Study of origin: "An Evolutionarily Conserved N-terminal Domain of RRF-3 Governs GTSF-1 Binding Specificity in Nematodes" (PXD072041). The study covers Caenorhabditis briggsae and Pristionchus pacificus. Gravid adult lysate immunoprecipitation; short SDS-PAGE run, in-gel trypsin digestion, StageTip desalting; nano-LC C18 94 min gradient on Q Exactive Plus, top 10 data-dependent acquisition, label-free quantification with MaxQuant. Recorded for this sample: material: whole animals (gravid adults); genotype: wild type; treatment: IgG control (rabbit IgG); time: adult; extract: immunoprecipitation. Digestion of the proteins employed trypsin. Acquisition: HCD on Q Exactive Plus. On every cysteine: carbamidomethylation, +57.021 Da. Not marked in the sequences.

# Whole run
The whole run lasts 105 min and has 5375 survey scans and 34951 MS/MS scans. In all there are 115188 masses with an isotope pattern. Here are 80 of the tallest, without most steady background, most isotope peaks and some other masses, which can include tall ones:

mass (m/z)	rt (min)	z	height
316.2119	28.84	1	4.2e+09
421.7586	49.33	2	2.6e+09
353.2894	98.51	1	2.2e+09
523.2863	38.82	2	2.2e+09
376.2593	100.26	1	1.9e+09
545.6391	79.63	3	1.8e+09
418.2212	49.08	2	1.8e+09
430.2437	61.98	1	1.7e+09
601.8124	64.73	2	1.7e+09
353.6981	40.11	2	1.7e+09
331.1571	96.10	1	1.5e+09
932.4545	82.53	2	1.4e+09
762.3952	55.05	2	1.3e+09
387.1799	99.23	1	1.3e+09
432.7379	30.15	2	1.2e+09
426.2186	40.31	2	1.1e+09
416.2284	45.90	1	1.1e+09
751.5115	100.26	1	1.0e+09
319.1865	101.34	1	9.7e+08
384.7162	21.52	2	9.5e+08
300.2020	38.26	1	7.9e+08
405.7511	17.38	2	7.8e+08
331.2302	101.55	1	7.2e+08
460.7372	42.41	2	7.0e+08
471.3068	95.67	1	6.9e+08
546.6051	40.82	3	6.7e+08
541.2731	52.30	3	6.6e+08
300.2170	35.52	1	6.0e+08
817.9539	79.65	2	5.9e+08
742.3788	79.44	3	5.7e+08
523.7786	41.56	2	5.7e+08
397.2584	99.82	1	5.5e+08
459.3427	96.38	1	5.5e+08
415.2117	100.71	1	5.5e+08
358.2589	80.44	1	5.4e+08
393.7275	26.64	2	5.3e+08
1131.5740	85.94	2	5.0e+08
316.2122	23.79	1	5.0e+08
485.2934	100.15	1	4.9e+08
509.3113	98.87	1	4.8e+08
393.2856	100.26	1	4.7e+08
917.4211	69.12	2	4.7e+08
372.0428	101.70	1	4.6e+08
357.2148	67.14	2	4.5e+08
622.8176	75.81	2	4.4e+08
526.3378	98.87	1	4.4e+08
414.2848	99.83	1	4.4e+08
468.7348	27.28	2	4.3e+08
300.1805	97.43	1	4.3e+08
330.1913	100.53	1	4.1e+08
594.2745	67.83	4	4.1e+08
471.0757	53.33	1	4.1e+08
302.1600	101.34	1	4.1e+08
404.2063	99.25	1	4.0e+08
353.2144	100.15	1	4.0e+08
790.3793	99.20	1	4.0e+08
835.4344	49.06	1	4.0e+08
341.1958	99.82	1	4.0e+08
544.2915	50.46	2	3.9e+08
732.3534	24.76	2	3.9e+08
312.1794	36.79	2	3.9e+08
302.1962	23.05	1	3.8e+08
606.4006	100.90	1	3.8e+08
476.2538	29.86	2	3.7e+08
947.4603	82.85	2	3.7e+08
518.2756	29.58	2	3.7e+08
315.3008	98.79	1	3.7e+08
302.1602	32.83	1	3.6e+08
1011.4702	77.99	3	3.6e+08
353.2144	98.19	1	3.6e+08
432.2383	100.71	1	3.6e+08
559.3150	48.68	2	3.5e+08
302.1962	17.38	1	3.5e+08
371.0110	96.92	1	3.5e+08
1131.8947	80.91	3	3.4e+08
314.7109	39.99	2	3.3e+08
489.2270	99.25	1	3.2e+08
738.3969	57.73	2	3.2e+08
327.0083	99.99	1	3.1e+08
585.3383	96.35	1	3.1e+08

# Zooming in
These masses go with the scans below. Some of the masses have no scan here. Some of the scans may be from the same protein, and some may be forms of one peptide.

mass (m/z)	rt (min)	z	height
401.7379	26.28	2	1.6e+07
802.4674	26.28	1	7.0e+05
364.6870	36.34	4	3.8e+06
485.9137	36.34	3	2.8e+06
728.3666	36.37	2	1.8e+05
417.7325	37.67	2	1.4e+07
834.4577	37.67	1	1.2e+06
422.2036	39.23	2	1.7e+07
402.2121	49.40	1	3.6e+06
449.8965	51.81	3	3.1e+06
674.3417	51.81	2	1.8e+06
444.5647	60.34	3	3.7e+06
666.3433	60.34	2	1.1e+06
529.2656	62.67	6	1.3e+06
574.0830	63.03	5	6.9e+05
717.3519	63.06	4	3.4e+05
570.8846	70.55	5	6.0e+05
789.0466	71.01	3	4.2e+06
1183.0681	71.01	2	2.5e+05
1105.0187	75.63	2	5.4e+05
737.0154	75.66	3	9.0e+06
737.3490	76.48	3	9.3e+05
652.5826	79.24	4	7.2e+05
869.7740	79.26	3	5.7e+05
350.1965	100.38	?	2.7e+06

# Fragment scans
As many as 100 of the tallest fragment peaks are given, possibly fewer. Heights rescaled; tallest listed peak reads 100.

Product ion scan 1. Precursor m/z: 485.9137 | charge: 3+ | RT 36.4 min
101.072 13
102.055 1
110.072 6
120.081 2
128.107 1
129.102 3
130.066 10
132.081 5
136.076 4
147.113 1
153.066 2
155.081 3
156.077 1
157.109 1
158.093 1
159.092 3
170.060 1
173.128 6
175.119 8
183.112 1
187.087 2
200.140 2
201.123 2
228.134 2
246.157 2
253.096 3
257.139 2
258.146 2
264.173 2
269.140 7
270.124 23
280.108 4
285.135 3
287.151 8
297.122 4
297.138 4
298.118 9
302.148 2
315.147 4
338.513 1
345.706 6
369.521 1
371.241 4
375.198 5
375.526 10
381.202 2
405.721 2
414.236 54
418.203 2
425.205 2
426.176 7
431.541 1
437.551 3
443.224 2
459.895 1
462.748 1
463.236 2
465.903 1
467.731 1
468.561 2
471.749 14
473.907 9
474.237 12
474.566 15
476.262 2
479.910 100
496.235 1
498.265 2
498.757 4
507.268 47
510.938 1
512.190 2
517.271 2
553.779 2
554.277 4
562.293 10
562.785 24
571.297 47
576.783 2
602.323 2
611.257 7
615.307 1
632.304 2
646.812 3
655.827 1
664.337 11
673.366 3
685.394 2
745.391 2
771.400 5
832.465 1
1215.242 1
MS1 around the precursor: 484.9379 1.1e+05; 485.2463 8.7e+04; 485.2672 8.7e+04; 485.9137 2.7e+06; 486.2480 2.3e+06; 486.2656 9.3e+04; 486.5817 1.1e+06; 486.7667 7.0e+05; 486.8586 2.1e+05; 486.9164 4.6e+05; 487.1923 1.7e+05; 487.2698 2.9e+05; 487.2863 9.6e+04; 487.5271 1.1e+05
Potential peptides:
1. QWQADHYRPVR (very strong, 99%)
Assigned peaks:
a(1)	101.07
H immonium	110.07
Y immonium	136.08
y(1)-H2O	157.11
y(1)-NH3	158.09
W immonium	159.09
y(1)	175.12
y(4)++	264.17
a(2)	287.15
b(2)-H2O	297.14
b(2)-NH3	298.12
b(2)	315.15
y(8)+++	338.51
y(5)++	345.71
y(3)	371.24
y(9)+++	381.20
y(6)-NH3++	405.72
y(6)++	414.24
b(3)-NH3	426.18
y(10)+++	443.22
y(7)-H2O++	462.75
y(7)-NH3++	463.24
y(7)++	471.75
precursor-H2O+++	479.91
b(4)-H2O	496.24
y(8)-H2O++	498.27
y(8)-NH3++	498.76
y(8)++	507.27
y(9)-H2O++	562.29
y(9)-NH3++	562.79
y(9)++	571.30
b(5)-H2O	611.26
b(10)-H2O++	632.30
y(10)-NH3++	655.83
y(10)++	664.34

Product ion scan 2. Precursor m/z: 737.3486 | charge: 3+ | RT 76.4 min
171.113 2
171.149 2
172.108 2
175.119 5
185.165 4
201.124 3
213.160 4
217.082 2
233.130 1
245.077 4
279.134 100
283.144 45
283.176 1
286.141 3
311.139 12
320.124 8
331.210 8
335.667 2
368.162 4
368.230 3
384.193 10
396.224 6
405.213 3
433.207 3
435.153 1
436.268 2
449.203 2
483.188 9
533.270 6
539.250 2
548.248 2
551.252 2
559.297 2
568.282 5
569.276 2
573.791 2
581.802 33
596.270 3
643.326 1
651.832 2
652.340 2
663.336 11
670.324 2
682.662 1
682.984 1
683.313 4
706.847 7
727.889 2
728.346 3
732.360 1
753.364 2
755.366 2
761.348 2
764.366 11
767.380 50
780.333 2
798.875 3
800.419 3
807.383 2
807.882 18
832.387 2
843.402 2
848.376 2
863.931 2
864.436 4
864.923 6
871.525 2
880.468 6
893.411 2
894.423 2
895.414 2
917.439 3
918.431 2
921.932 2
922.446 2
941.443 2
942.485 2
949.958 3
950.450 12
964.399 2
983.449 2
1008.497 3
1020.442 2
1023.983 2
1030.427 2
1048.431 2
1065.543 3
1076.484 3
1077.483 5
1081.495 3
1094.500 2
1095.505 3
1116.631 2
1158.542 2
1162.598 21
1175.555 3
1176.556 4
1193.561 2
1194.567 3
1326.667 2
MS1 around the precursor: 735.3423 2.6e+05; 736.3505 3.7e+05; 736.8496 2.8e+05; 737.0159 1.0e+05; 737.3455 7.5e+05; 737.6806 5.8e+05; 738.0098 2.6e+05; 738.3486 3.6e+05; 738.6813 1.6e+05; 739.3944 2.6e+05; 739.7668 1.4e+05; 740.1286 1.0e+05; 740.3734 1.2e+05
Potential peptides:
1. YFGDLSN(deam)SYPGQIPHSDGVR (strong, 90%)
Assigned peaks:
y(1)	175.12
internal LS	201.12
a(2)	283.14
internal GDL	286.14
b(2)	311.14
internal FGD	320.12
y(3)	331.21
y(6)++	335.67
b(3)	368.16
y(7)++	384.19
internal PGQI	396.22
internal FGDL	433.21
b(4)	483.19
y(5)	533.27
y(11)++	581.80
b(5)	596.27
y(12)++	663.34
y(6)	670.32
b(6)	683.31
y(13)++	706.85
y(14)-H2O++	755.37
y(14)++	764.37
y(7)	767.38
b(7)-H2O	780.33
y(15)-H2O++	798.88
y(15)++	807.88
y(16)++	864.44
y(8)	880.47
y(17)++	921.93
y(18)-H2O++	941.44
y(18)++	950.45
y(19)++	1023.98
b(9)-H2O	1030.43
b(9)	1048.43
y(10)	1065.54
y(11)	1162.60

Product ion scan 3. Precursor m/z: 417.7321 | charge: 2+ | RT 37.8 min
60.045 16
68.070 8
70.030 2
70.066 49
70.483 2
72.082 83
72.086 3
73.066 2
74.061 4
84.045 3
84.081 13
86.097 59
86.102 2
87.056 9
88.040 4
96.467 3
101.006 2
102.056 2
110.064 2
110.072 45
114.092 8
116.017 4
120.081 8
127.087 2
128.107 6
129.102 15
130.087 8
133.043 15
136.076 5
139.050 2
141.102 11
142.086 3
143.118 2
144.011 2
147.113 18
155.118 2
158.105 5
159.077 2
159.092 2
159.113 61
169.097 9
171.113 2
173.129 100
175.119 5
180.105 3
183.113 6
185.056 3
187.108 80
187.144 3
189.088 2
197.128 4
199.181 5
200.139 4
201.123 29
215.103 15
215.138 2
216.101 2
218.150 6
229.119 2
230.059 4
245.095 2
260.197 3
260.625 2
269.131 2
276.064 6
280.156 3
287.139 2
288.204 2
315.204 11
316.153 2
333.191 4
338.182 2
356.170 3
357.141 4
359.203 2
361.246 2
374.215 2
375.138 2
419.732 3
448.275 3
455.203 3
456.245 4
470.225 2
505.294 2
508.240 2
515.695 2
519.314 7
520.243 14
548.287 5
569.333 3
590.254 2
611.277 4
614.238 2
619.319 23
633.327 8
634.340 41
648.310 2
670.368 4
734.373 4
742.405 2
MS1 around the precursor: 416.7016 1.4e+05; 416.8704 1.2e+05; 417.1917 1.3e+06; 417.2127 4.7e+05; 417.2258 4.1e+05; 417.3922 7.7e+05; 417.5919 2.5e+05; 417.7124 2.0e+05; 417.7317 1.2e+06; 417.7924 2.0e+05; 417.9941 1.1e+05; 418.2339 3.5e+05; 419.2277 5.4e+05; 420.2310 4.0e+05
Potential peptides:
1. SLDASTLK (very strong, 99%)
Assigned peaks:
a(1)	60.05
T immonium	74.06
K-NH3 immonium	84.08
L/I immonium	86.10
D immonium	88.04
y(1)-H2O	129.10
y(1)-NH3	130.09
y(1)	147.11
a(2)	173.13
b(2)-H2O	183.11
b(2)	201.12
y(2)	260.20
b(3)	316.15
y(3)	361.25
y(7)++	374.22
y(4)	448.28
y(5)	519.31
y(6)	634.34

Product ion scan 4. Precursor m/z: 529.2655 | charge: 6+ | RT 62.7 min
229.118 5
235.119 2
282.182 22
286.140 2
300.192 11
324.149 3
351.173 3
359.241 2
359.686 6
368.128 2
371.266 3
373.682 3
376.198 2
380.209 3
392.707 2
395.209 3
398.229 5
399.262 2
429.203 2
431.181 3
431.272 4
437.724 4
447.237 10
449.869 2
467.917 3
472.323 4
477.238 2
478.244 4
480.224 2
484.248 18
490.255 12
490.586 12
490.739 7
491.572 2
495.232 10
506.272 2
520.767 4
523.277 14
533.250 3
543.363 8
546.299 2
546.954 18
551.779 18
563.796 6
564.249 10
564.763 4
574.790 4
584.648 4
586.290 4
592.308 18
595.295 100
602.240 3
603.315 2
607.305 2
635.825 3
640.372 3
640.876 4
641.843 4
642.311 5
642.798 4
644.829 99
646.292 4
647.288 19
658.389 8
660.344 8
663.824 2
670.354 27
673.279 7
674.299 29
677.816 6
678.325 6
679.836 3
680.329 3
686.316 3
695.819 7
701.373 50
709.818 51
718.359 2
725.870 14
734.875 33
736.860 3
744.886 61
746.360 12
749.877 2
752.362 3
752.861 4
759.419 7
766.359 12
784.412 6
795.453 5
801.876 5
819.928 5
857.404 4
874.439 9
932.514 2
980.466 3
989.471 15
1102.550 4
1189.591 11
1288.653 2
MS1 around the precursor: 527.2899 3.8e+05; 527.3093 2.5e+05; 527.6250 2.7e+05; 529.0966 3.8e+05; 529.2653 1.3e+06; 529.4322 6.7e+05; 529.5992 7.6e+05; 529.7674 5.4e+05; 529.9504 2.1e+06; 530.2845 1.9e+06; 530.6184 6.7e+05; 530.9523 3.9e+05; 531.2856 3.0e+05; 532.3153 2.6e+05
Potential peptides:
1. FRNDNVPHM(ox)YGAIAVEGVGHGHHDALALR at M+1 (very strong, 98%)
Assigned peaks:
internal VEG	286.14
b(5)++	324.15
y(3)	359.24
internal M(ox)YG	368.13
b(6)++	373.68
y(10)+++	376.20
y(11)+++	395.21
y(7)++	398.23
y(13)+++	447.24
b(11)+++	449.87
y(4)	472.32
y(14)+++	490.26
y(14)+++ iso1	490.59
b(8)++	490.74
y(15)+++	523.28
b(4)	533.25
y(5)	543.36
y(16)+++	546.95
y(10)++	563.80
b(9)++	564.25
y(17)+++	584.65
y(11)++	592.31
internal PHM(ox)YG	602.24
y(6)-H2O	640.37
y(12)++	641.84
b(5)	647.29
y(6)	658.39
y(13)++	670.35
internal PHM(ox)YGA	673.28
b(11)++	674.30
b(12)++	709.82
a(6)	718.36
y(14)-H2O++	725.87
y(14)++	734.88
b(6)	746.36
b(13)++	766.36
y(15)++	784.41
y(7)	795.45
b(14)++	801.88
y(16)++	819.93
y(8)	932.51
b(8)	980.47

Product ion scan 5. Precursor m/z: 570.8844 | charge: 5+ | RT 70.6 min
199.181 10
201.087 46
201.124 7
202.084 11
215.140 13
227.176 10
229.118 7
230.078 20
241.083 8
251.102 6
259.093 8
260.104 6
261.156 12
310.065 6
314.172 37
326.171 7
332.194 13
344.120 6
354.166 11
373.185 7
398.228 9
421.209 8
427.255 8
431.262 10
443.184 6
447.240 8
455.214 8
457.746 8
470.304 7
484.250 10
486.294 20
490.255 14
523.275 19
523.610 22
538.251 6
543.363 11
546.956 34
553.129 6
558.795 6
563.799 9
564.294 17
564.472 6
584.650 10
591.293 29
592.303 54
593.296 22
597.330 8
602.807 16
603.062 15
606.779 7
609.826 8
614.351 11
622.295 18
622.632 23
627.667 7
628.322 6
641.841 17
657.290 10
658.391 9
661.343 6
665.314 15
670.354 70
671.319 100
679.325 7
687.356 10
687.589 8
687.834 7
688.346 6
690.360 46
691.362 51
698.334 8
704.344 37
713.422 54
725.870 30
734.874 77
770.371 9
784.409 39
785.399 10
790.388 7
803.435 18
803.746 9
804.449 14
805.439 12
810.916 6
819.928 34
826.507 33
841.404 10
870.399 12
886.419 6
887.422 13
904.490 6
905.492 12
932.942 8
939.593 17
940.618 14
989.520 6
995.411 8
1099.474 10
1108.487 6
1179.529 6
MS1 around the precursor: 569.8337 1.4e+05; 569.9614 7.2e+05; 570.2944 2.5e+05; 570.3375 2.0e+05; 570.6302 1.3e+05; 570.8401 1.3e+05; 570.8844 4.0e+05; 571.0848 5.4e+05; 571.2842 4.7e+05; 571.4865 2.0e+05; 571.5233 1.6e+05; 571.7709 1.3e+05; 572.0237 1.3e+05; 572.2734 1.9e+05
Potential peptides:
1. NDNVPHMYGAIAVEGVGHGHHDALALR (very strong, 99%)
Assigned peaks:
a(2)	202.08
b(2)	230.08
b(3)	344.12
y(7)++	398.23
b(4)	443.18
y(13)+++	447.24
y(14)+++	490.26
y(15)+++	523.28
y(15)+++ iso1	523.61
y(5)	543.36
y(16)+++	546.96
y(10)++	563.80
y(17)+++	584.65
y(11)++	592.30
b(11)++	606.78
y(12)++	641.84
y(6)	658.39
y(13)-H2O++	661.34
y(13)++	670.35
y(14)-H2O++	725.87
y(14)++	734.87
y(15)++	784.41
y(16)-H2O++	810.92
y(16)++	819.93
y(9)	989.52
b(10)	1099.47
Probable second peptide in the scan: EELTTGTATIVCVANK (3+, m/z 569.63): b(2) 259.09, y(2) 261.16, y(3) 332.19, y(4) 431.26, y(5) 591.29, y(6) 690.36, y(8) 904.49

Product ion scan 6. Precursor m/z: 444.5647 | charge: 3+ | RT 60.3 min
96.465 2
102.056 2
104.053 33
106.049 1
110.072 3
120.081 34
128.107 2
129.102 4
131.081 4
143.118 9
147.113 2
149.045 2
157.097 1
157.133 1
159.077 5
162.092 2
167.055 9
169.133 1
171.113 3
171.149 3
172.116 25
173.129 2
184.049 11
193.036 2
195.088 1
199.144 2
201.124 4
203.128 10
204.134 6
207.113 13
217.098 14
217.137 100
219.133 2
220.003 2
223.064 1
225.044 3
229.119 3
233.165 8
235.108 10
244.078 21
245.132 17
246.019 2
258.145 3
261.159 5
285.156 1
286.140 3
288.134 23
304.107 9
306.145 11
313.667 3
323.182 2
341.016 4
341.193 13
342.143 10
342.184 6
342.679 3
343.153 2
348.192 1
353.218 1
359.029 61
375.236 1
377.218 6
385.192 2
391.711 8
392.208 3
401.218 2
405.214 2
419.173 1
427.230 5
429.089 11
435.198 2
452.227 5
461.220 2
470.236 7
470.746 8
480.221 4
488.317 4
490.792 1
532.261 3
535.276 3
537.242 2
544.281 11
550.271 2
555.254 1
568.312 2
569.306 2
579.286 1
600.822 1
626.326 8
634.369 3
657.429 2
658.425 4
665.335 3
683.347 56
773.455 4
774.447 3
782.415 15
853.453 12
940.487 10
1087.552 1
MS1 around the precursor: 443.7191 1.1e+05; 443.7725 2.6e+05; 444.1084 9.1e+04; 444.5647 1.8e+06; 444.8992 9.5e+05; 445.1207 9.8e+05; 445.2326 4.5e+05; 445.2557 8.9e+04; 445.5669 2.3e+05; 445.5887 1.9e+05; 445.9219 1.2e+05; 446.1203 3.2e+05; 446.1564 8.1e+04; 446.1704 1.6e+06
Potential peptides:
1. MIFSAVGGVEHGK (very strong, 99%)
Assigned peaks:
E immonium	102.06
M immonium	104.05
H immonium	110.07
F immonium	120.08
y(1)-H2O	129.10
internal SA-CO	131.08
internal AV-CO	143.12
y(1)	147.11
internal VG	157.10
internal SA	159.08
internal AV	171.11
internal HG	195.09
internal VE-CO	201.12
y(2)	204.13
internal FS-CO	207.11
internal FS-H2O	217.10
a(2)	217.14
internal VE	229.12
internal IF-CO	233.17
internal FS	235.11
b(2)	245.13
internal SAV	258.15
internal IF	261.16
y(5)++	285.16
internal GVE	286.14
internal FSA-H2O	288.13
internal FSA	306.15
y(6)++	313.67
y(3)-H2O	323.18
y(3)	341.19
internal IFS	348.19
y(8)++	391.71
internal FSAV	405.21
y(9)++	427.23
y(4)-H2O	452.23
b(4)-H2O	461.22
y(4)	470.24
y(10)++	470.75
b(5)-H2O	532.26
y(11)-H2O++	535.28
y(11)++	544.28
b(5)	550.27
y(5)	569.31
y(12)++	600.82
y(6)	626.33
y(7)-H2O	665.34
y(7)	683.35
y(8)	782.42
y(9)	853.45
y(10)	940.49
y(11)	1087.55

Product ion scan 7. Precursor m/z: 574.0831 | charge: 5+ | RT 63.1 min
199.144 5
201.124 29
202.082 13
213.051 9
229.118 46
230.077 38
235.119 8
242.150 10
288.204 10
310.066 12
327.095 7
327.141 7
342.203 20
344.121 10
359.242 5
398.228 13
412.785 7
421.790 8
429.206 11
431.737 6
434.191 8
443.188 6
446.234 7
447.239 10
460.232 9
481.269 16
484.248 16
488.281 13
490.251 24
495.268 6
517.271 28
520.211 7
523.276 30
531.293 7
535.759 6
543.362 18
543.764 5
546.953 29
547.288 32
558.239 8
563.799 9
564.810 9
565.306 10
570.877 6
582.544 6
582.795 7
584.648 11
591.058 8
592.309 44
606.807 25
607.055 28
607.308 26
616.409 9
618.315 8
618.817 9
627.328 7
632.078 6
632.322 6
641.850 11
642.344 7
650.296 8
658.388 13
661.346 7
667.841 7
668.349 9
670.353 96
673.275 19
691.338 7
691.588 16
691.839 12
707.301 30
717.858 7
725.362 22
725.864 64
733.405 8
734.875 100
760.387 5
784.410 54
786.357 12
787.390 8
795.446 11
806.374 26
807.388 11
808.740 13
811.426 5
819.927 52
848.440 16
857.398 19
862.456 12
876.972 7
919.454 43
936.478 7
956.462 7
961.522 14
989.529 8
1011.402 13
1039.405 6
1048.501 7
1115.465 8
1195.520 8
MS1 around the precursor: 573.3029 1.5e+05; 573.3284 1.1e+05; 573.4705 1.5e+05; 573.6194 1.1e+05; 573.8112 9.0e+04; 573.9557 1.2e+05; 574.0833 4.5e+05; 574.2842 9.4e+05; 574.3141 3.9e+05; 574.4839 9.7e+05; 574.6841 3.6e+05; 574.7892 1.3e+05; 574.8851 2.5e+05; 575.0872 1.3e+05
Compared with scan 5, the neutral mass is about 15.99 Da heavier. Shared peaks include scan 5's y(13)+++, y(14)++, y(14)+++, y(15)++, y(15)+++, y(16)++, y(16)+++ and y(17)+++. Shifted by that mass: that scan's b(10) to 1115.47.
Potential peptides:
1. NDNVPHM(ox)YGAIAVEGVGHGHHDALALR (very strong, 99%)
Assigned peaks:
internal VE-CO	201.12
a(2)	202.08
b(2)-NH3	213.05
internal VE	229.12
b(2)	230.08
internal PH	235.12
internal GAI	242.15
y(2)	288.20
b(3)-NH3	327.10
b(3)	344.12
y(3)	359.24
y(7)++	398.23
b(4)	443.19
y(13)+++	447.24
y(14)+++	490.25
y(9)++	495.27
y(15)+++	523.28
y(5)	543.36
y(16)+++	546.95
y(16)+++ iso1	547.29
b(10)++	558.24
y(10)++	563.80
y(17)+++	584.65
y(11)++	592.31
y(19)+++	627.33
y(12)++	641.85
b(12)++	650.30
y(6)	658.39
y(13)-H2O++	661.35
y(13)++	670.35
internal PHM(ox)YGA	673.28
y(14)-H2O++	725.86
y(14)++	734.88
y(15)++	784.41
y(7)	795.45
y(23)+++	808.74
y(16)++	819.93
y(9)	989.53
b(10)	1115.47

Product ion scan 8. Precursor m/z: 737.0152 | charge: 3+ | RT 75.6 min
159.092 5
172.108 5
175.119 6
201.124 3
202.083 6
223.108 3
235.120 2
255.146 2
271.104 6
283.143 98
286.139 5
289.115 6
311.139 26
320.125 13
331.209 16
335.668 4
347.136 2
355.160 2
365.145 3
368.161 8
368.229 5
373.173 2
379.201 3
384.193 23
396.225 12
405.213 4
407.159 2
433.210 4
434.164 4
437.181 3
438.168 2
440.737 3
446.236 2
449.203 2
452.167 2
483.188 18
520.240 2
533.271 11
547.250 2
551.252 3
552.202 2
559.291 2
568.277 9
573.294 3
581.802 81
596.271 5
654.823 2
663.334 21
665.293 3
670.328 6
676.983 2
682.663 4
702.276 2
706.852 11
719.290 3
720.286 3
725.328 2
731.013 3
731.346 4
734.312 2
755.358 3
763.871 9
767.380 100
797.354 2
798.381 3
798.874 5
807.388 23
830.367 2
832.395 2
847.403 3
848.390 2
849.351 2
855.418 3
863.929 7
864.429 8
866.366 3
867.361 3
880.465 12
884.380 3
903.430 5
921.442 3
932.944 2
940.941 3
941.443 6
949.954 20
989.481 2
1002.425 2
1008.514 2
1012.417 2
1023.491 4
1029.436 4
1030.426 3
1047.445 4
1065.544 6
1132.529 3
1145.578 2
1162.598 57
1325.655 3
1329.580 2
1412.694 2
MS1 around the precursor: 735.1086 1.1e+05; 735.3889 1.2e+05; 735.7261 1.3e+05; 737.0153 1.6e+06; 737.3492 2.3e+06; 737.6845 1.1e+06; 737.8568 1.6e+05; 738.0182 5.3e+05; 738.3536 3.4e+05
Against scan 2, the neutral mass is about 1.00 Da lighter. Recurring here: scan 2's y(7), y(7)++, y(8), y(10), y(11), y(11)++, y(12)++ and y(13)++. Moved by the same mass, divided by the ion's charge: that scan's b(9) to 1047.45, y(14)++ to 763.87, y(15)++ to 807.39, y(16)++ to 863.93, y(17)++ to 921.44.
Potential peptides:
1. YFGDLSNSYPGQIPHSDGVR (very strong, 99%)
Assigned peaks:
y(1)	175.12
internal LS	201.12
internal SN	202.08
internal PH	235.12
internal SNS-H2O	271.10
a(2)	283.14
internal GDL	286.14
internal SNS	289.12
b(2)	311.14
internal FGD	320.13
y(3)	331.21
y(6)++	335.67
internal NSY-H2O	347.14
internal NSY	365.15
b(3)	368.16
internal GDLS	373.17
y(7)++	384.19
internal PGQI	396.23
internal FGDL	433.21
internal PHSD	437.18
y(8)++	440.74
y(4)	446.24
b(4)	483.19
y(5)	533.27
a(5)	568.28
y(11)-NH3++	573.29
y(11)++	581.80
b(5)	596.27
y(12)-NH3++	654.82
y(12)++	663.33
b(6)-H2O	665.29
y(6)	670.33
y(19)+++	682.66
y(13)++	706.85
precursor-H2O+++	731.01
precursor-NH3+++	731.35
y(14)-NH3++	755.36
y(14)++	763.87
y(7)	767.38
b(7)	797.35
y(15)-H2O++	798.38
y(15)-NH3++	798.87
y(15)++	807.39
y(16)-NH3++	855.42
y(16)++	863.93
y(16)++ iso1	864.43
b(8)-H2O	866.37
b(8)-NH3	867.36
y(8)	880.47
b(8)	884.38
y(17)++	921.44
y(18)-H2O++	940.94
y(18)-NH3++	941.44
y(18)++	949.95
y(9)	1008.51
y(19)++	1023.49
b(9)-H2O	1029.44
b(9)	1047.45
y(10)	1065.54
y(11)-NH3	1145.58
y(11)	1162.60
y(12)	1325.66
b(12)	1329.58
y(13)	1412.69

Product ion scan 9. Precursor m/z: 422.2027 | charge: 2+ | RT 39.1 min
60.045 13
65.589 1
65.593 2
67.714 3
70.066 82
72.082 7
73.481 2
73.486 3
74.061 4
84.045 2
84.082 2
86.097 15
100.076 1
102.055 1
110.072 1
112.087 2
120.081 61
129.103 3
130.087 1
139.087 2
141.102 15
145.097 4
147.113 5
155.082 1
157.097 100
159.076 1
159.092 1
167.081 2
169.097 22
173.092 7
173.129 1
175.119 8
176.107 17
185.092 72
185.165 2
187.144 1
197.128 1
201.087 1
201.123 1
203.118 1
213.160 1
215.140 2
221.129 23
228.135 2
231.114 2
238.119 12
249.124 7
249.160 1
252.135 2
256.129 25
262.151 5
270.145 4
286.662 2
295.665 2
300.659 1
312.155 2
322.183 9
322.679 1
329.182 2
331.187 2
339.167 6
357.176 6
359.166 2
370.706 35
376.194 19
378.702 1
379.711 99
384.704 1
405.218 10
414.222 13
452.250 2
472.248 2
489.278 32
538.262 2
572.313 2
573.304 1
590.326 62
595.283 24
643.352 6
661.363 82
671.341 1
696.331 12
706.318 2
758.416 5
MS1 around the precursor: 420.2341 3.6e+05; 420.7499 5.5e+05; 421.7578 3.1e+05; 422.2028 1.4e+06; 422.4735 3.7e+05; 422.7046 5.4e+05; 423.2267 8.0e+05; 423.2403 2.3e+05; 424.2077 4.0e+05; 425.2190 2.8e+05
Potential peptides:
1. FTGSEFR (moderate, 80%)
Assigned peaks:
S immonium	60.05
T immonium	74.06
E-H2O immonium	84.05
E immonium	102.06
R-NH3 immonium	112.09
F immonium	120.08
y(1)	175.12
a(2)	221.13
b(2)-H2O	231.11
b(2)	249.12
y(4)	538.26
y(5)	595.28
y(6)	696.33

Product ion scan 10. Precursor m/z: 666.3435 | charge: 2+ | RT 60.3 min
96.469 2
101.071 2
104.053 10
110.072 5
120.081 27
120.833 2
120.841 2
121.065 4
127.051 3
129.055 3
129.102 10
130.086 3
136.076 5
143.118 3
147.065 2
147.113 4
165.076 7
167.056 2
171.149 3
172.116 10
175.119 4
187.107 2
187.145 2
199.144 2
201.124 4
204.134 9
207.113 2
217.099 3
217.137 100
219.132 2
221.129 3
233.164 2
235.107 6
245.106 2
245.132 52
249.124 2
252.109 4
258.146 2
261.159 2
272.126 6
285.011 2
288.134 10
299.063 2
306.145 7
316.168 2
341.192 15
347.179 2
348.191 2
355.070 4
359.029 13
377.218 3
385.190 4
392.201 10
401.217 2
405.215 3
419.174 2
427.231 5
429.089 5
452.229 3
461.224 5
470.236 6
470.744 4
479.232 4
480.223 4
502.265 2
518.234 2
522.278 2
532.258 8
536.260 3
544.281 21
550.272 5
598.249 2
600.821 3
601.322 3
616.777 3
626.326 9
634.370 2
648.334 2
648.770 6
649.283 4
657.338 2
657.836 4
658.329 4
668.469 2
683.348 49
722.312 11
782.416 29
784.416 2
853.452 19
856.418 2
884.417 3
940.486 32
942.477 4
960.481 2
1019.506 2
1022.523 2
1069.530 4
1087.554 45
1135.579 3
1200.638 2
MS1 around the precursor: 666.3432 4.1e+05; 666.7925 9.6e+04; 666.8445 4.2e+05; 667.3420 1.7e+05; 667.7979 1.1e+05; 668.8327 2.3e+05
Same neutral mass as scan 6, at another charge and at about the same time. The peaks in common include scan 6's y(8), y(9), y(9)++, y(10), y(10)++, y(11), y(11)++ and y(12)++.
Potential peptides:
1. MIFSAVGGVEHGK (very strong, 99%)
Assigned peaks:
M immonium	104.05
H immonium	110.07
F immonium	120.08
y(1)-H2O	129.10
y(1)-NH3	130.09
y(1)	147.11
y(2)-NH3	187.11
y(2)	204.13
internal FS-CO	207.11
internal FS-H2O	217.10
a(2)	217.14
internal IF-CO	233.16
internal FS	235.11
b(2)	245.13
internal SAV	258.15
internal IF	261.16
internal FSA-H2O	288.13
internal FSA	306.15
y(3)	341.19
internal IFS	348.19
b(3)	392.20
internal FSAV	405.22
y(9)++	427.23
y(4)-H2O	452.23
b(4)-H2O	461.22
y(4)	470.24
y(10)++	470.74
b(4)	479.23
a(5)	522.28
b(5)-H2O	532.26
y(11)++	544.28
b(5)	550.27
y(12)++	600.82
y(12)++ iso1	601.32
y(6)	626.33
precursor-H2O++	657.34
precursor-H2O++ iso1	657.84
y(7)	683.35
y(8)	782.42
y(9)	853.45
y(10)	940.49
y(11)	1087.55
y(12)	1200.64

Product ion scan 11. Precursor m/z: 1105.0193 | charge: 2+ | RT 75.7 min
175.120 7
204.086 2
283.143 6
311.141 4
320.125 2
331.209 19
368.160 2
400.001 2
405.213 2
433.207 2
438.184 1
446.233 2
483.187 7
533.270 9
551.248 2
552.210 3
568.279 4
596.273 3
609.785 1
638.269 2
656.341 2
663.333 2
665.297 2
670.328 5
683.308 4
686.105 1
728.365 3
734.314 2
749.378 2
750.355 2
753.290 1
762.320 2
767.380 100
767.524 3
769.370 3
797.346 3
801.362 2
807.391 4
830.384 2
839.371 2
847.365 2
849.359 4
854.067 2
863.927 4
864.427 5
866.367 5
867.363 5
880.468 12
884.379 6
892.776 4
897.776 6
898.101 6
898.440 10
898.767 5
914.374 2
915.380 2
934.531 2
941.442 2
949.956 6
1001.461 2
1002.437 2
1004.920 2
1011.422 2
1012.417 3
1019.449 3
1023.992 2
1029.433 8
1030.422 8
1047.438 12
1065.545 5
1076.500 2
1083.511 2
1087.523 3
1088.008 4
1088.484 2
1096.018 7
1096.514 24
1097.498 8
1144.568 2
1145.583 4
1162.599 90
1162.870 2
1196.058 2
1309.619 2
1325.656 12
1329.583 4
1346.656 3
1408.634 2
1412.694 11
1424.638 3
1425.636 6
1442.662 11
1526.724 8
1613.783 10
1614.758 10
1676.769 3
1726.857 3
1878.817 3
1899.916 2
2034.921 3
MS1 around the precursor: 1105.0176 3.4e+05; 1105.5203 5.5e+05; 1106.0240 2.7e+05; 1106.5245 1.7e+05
The same neutral mass as scan 8, in a different charge state and at about the same time. Recurring here: that scan's y(10), y(11), y(12), y(12)++, y(13), y(15)++, y(16)++ and y(18)++.
Potential peptides:
1. YFGDLSNSYPGQIPHSDGVR (very strong, 99%)
Assigned peaks:
y(1)	175.12
a(2)	283.14
b(2)	311.14
internal FGD	320.13
y(3)	331.21
b(3)	368.16
internal FGDL	433.21
y(4)	446.23
b(4)	483.19
y(5)	533.27
a(5)	568.28
b(5)	596.27
y(12)++	663.33
b(6)-H2O	665.30
y(6)	670.33
b(6)	683.31
y(7)-H2O	749.38
y(7)-NH3	750.36
y(7)	767.38
b(7)	797.35
y(15)++	807.39
b(15)-NH3++	830.38
y(16)++	863.93
y(16)++ iso1	864.43
b(8)-H2O	866.37
b(8)-NH3	867.36
y(8)	880.47
b(8)	884.38
y(18)-NH3++	941.44
y(18)++	949.96
a(9)	1019.45
b(9)-H2O	1029.43
b(9)-NH3	1030.42
b(9)	1047.44
y(10)	1065.55
precursor-H2O++	1096.02
precursor-NH3++	1096.51
y(11)-NH3	1145.58
y(11)	1162.60
y(12)	1325.66
b(12)	1329.58
y(13)	1412.69
b(13)-H2O	1424.64
b(13)-NH3	1425.64
b(13)	1442.66
y(14)	1526.72
y(15)	1613.78
b(15)	1676.77
y(16)	1726.86
b(17)	1878.82
b(19)	2034.92

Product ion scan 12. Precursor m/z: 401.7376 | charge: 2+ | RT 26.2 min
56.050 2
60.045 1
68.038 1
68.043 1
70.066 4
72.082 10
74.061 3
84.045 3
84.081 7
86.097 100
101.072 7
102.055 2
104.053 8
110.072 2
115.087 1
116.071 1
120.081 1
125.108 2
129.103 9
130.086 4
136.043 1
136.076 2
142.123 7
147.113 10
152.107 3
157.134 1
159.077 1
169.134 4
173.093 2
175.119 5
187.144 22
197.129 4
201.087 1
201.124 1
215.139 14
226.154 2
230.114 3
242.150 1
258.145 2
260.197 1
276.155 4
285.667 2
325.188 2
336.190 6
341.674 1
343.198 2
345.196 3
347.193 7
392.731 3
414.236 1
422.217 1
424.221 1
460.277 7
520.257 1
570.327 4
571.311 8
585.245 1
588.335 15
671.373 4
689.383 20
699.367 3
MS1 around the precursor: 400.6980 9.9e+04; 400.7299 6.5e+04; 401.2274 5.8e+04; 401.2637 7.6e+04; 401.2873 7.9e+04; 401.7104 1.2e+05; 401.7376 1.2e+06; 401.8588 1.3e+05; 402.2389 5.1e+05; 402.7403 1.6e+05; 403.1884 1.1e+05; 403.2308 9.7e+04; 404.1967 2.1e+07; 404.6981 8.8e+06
Potential peptides:
1. LTQLAEK (strong, 90%)
Assigned peaks:
T immonium	74.06
E-H2O immonium	84.05
K-NH3 immonium	84.08
L/I immonium	86.10
Q immonium	101.07
E immonium	102.06
y(1)-H2O	129.10
y(1)-NH3	130.09
y(1)	147.11
internal AE-CO	173.09
a(2)	187.14
b(2)-H2O	197.13
internal AE	201.09
b(2)	215.14
internal TQ	230.11
internal QL	242.15
y(2)-H2O	258.15
y(2)	276.16
y(5)-H2O++	285.67
b(3)-H2O	325.19
y(6)-H2O++	336.19
b(3)	343.20
y(6)++	345.20
y(3)	347.19
precursor-H2O++	392.73
internal TQLA	414.24
y(4)	460.28
y(5)-H2O	570.33
y(5)-NH3	571.31
y(5)	588.34
y(6)-H2O	671.37
y(6)	689.38

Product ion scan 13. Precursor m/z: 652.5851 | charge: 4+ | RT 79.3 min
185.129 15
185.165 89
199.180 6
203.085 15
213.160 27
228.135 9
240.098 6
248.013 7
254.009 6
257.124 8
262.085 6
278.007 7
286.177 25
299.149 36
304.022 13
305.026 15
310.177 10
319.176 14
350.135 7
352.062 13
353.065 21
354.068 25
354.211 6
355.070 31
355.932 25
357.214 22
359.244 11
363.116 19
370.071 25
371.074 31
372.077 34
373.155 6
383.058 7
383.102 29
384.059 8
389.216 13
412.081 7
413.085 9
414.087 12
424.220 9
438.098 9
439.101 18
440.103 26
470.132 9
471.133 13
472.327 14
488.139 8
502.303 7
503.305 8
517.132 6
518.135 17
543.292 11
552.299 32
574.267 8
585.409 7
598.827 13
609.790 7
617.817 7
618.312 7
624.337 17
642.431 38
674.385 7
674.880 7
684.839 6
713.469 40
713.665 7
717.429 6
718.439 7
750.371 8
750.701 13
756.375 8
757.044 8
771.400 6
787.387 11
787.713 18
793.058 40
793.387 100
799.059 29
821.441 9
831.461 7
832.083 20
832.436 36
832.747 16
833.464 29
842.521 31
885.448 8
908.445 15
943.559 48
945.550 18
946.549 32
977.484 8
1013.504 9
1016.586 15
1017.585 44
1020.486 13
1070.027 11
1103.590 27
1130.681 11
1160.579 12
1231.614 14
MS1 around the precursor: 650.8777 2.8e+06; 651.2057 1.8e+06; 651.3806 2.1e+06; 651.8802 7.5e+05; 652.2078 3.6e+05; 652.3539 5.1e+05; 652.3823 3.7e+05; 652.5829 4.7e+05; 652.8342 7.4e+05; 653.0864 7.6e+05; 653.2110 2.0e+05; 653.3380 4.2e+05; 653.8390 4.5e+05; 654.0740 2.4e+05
Potential peptides:
1. LVQQVSHGYNLHAFQNFSLNYK (very strong, 99%)
Assigned peaks:
a(2)	185.17
b(2)	213.16
y(2)	310.18
y(3)	424.22
y(5)	624.34
y(11)++	684.84
y(19)+++	756.38
y(6)	771.40
y(20)+++	799.06
y(21)+++	832.08
b(8)-NH3	832.44
y(7)	885.45
y(15)++	908.45
y(8)	1013.50
y(17)++	1020.49
y(18)++	1070.03
y(9)	1160.58
y(10)	1231.61

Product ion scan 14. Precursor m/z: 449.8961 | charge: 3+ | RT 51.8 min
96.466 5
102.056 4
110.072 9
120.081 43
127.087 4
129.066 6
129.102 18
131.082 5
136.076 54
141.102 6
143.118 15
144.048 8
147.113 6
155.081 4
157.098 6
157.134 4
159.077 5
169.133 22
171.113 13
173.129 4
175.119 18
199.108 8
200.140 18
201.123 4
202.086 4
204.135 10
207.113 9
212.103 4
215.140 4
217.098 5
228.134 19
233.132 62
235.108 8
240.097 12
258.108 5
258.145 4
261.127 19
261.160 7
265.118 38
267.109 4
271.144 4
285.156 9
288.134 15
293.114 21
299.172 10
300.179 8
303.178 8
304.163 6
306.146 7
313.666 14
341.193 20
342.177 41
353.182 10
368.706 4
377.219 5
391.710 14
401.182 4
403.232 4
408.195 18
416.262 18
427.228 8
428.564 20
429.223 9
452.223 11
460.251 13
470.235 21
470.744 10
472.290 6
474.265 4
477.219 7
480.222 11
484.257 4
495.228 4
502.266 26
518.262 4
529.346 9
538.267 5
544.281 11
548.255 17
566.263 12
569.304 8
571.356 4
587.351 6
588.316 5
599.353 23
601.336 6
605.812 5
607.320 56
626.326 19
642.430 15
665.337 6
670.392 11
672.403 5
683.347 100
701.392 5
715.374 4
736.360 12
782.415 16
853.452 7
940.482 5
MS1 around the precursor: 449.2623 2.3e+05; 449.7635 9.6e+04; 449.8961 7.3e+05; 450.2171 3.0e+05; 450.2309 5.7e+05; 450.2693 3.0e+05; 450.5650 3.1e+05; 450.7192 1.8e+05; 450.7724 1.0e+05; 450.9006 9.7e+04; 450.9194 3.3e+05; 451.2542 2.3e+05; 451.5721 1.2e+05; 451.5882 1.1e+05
Against scan 10, this peptide measures about 15.99 Da heavier. Shared peaks include scan 10's y(6), y(7), y(8), y(9), y(9)++, y(10), y(10)++ and y(11)++. Moved by the same mass: scan 10's b(2) to 261.13, b(3) to 408.20, b(4) to 495.23, b(5) to 566.26.
Potential peptides:
1. M(ox)IFSAVGGVEHGK (very strong, 99%)
Assigned peaks:
E immonium	102.06
H immonium	110.07
F immonium	120.08
y(1)-H2O	129.10
internal SA-CO	131.08
internal AV-CO	143.12
y(1)	147.11
internal VG	157.10
internal SA	159.08
internal AV	171.11
y(2)	204.14
internal FS-CO	207.11
internal FS-H2O	217.10
internal AVG	228.13
a(2)	233.13
internal FS	235.11
internal SAV	258.15
b(2)	261.13
internal IF	261.16
internal EH	267.11
y(5)++	285.16
internal FSA-H2O	288.13
internal FSA	306.15
y(6)++	313.67
y(3)	341.19
y(7)++	342.18
y(8)++	391.71
b(3)	408.20
y(9)++	427.23
precursor-CH4SO+++	428.56
y(4)-H2O	452.22
y(4)	470.24
y(10)++	470.74
b(4)-H2O	477.22
b(4)	495.23
b(5)-CH4SO	502.27
a(5)	538.27
y(11)++	544.28
b(5)-H2O	548.26
b(5)	566.26
y(5)	569.30
b(6)-CH4SO	601.34
y(6)	626.33
b(6)	665.34
y(7)	683.35
b(8)-CH4SO	715.37
y(8)	782.42
y(9)	853.45
y(10)	940.48

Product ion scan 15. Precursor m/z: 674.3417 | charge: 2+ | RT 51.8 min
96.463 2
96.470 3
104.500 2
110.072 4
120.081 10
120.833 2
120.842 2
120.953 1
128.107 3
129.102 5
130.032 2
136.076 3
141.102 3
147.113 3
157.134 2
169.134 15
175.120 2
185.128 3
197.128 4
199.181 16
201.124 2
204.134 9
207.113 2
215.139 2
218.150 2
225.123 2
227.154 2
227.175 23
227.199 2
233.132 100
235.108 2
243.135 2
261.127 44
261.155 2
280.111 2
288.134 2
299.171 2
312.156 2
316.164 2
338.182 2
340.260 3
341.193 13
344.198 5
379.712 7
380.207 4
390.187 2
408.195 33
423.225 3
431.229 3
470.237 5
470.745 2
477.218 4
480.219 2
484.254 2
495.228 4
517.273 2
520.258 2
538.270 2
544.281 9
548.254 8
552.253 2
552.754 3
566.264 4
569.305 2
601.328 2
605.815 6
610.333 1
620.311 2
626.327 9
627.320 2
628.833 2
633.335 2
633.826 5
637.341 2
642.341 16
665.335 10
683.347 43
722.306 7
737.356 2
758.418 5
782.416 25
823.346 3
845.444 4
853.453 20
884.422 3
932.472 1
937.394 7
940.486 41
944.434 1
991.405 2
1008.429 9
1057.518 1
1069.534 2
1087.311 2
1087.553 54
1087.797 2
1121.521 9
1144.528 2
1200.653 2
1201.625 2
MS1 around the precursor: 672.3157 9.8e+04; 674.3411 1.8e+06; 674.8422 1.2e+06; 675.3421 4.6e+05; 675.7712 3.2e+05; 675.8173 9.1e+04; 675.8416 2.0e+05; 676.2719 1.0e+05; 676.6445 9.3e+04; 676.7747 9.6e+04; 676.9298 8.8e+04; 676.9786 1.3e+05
The same neutral mass as scan 14, in a different charge state and at about the same time. The peaks in common include scan 14's y(5), y(6), y(7), y(8), y(9), y(10), y(10)++ and y(11)++.
Potential peptides:
1. M(ox)IFSAVGGVEHGK (very strong, 99%)
Assigned peaks:
H immonium	110.07
F immonium	120.08
y(1)-H2O	129.10
y(1)	147.11
b(2)-CH4SO	197.13
y(2)	204.13
internal FS-CO	207.11
a(2)	233.13
internal FS	235.11
b(2)	261.13
y(3)	341.19
b(3)-CH4SO	344.20
b(3)-H2O	390.19
b(3)	408.20
b(4)-CH4SO	431.23
y(4)	470.24
y(10)++	470.75
b(4)-H2O	477.22
b(4)	495.23
a(5)	538.27
y(11)++	544.28
b(5)-H2O	548.25
b(5)	566.26
y(5)	569.31
y(6)	626.33
a(6)	637.34
precursor-CH4SO++	642.34
b(6)	665.34
y(7)	683.35
y(8)	782.42
y(9)	853.45
y(10)	940.49
y(11)-H2O	1069.53
y(11)	1087.55

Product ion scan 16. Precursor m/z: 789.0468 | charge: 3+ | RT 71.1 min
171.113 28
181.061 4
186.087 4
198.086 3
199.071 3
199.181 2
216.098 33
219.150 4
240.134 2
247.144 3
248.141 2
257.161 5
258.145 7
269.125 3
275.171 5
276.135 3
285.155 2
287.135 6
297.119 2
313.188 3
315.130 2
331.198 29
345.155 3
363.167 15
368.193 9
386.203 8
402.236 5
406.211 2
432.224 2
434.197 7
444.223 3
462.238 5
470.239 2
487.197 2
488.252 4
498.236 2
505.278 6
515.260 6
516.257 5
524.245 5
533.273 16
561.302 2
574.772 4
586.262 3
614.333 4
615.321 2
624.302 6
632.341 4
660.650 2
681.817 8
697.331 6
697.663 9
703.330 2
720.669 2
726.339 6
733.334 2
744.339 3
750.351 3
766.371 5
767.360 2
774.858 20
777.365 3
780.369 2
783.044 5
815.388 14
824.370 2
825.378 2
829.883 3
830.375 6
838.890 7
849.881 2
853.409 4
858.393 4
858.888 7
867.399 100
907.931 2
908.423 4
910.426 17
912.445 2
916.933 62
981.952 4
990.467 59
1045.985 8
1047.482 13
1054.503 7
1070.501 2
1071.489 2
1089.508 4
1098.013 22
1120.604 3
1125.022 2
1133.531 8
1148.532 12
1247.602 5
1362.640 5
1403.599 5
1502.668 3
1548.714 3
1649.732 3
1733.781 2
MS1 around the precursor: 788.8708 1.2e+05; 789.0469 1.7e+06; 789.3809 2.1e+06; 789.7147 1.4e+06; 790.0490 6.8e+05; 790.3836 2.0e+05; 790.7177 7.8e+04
Potential peptides:
1. VASQFVGQWDVTHGSSYNAPSK (very strong, 99%)
Assigned peaks:
b(2)	171.11
internal GQ	186.09
internal SQ-H2O	198.09
internal SQ	216.10
internal FV-CO	219.15
b(3)-H2O	240.13
internal FV	247.14
internal QF-CO	248.14
b(3)	258.15
internal ASQ-H2O	269.13
internal QF	276.14
internal VGQ	285.16
internal ASQ	287.14
y(3)-H2O	313.19
y(3)	331.20
internal SQF-H2O	345.16
internal SQF	363.17
b(4)-H2O	368.19
b(4)	386.20
y(4)	402.24
internal QFVG	432.22
internal SQFV	462.24
internal GQWD	487.20
a(5)	505.28
b(5)-H2O	515.26
y(10)++	524.25
b(5)	533.27
y(11)++	574.77
b(6)-H2O	614.33
b(6)-NH3	615.32
y(12)++	624.30
b(6)	632.34
y(13)++	681.82
y(19)+++	703.33
y(7)	766.37
y(14)++	774.86
precursor-H2O+++	783.04
y(15)-H2O++	829.88
y(15)-NH3++	830.38
y(15)++	838.89
y(8)	853.41
y(16)-H2O++	858.39
y(16)-NH3++	858.89
y(16)++	867.40
y(17)-H2O++	907.93
y(17)-NH3++	908.42
y(9)	910.43
y(17)++	916.93
y(18)-NH3++	981.95
y(18)++	990.47
y(19)-NH3++	1045.99
y(10)	1047.48
y(19)++	1054.50
y(20)-NH3++	1089.51
y(20)++	1098.01
y(21)-NH3++	1125.02
y(21)++	1133.53
y(11)	1148.53
y(12)	1247.60
y(13)	1362.64
y(14)	1548.71
y(16)	1733.78

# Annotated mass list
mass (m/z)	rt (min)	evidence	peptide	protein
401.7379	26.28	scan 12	LTQLAEK	Ucr-1 (A0A2A6CQV5)
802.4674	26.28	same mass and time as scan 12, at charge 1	LTQLAEK	Ucr-1 (A0A2A6CQV5)
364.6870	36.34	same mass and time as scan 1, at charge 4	QWQADHYRPVR	Ucr-1 (A0A2A6CQV5)
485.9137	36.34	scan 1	QWQADHYRPVR	Ucr-1 (A0A2A6CQV5)
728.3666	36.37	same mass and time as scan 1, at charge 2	QWQADHYRPVR	Ucr-1 (A0A2A6CQV5)
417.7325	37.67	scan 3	SLDASTLK	Ucr-1 (A0A2A6CQV5)
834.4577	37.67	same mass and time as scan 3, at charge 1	SLDASTLK	Ucr-1 (A0A2A6CQV5)
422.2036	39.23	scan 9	FTGSEFR (uncertain)	Ucr-1 (A0A2A6CQV5), if the peptide is right
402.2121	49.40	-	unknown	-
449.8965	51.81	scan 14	M(ox)IFSAVGGVEHGK	Ucr-1 (A0A2A6CQV5)
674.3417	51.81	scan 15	M(ox)IFSAVGGVEHGK	Ucr-1 (A0A2A6CQV5)
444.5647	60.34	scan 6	MIFSAVGGVEHGK	Ucr-1 (A0A2A6CQV5)
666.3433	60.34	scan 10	MIFSAVGGVEHGK	Ucr-1 (A0A2A6CQV5)
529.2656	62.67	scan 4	FRNDNVPHM(ox)YGAIAVEGVGHGHHDALALR at M+1	Ucr-1 (A0A2A6CQV5)
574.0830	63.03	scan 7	NDNVPHM(ox)YGAIAVEGVGHGHHDALALR	Ucr-1 (A0A2A6CQV5)
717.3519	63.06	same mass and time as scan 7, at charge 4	NDNVPHM(ox)YGAIAVEGVGHGHHDALALR	Ucr-1 (A0A2A6CQV5)
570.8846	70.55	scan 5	NDNVPHMYGAIAVEGVGHGHHDALALR	Ucr-1 (A0A2A6CQV5)
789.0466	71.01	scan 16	VASQFVGQWDVTHGSSYNAPSK	Ucr-1 (A0A2A6CQV5)
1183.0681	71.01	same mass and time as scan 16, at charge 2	VASQFVGQWDVTHGSSYNAPSK	Ucr-1 (A0A2A6CQV5)
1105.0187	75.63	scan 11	YFGDLSNSYPGQIPHSDGVR	Ucr-1 (A0A2A6CQV5)
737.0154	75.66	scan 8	YFGDLSNSYPGQIPHSDGVR	Ucr-1 (A0A2A6CQV5)
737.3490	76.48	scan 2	YFGDLSN(deam)SYPGQIPHSDGVR	Ucr-1 (A0A2A6CQV5)
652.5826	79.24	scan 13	LVQQVSHGYNLHAFQNFSLNYK	Ucr-1 (A0A2A6CQV5)
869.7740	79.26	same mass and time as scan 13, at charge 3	LVQQVSHGYNLHAFQNFSLNYK	Ucr-1 (A0A2A6CQV5)
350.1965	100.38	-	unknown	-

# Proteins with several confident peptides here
- Scans 1, 2, 3, 4, 5, 6, 7, 8, 10, 11, 12, 13, 14, 15 and 16: 9 peptides of Ucr-1 (WBGene00111182, A0A2A6CQV5, Pristionchus pacificus). These scans cover residues 180-238 and 246-318 of its 452 residues. Scan 9 may belong here too.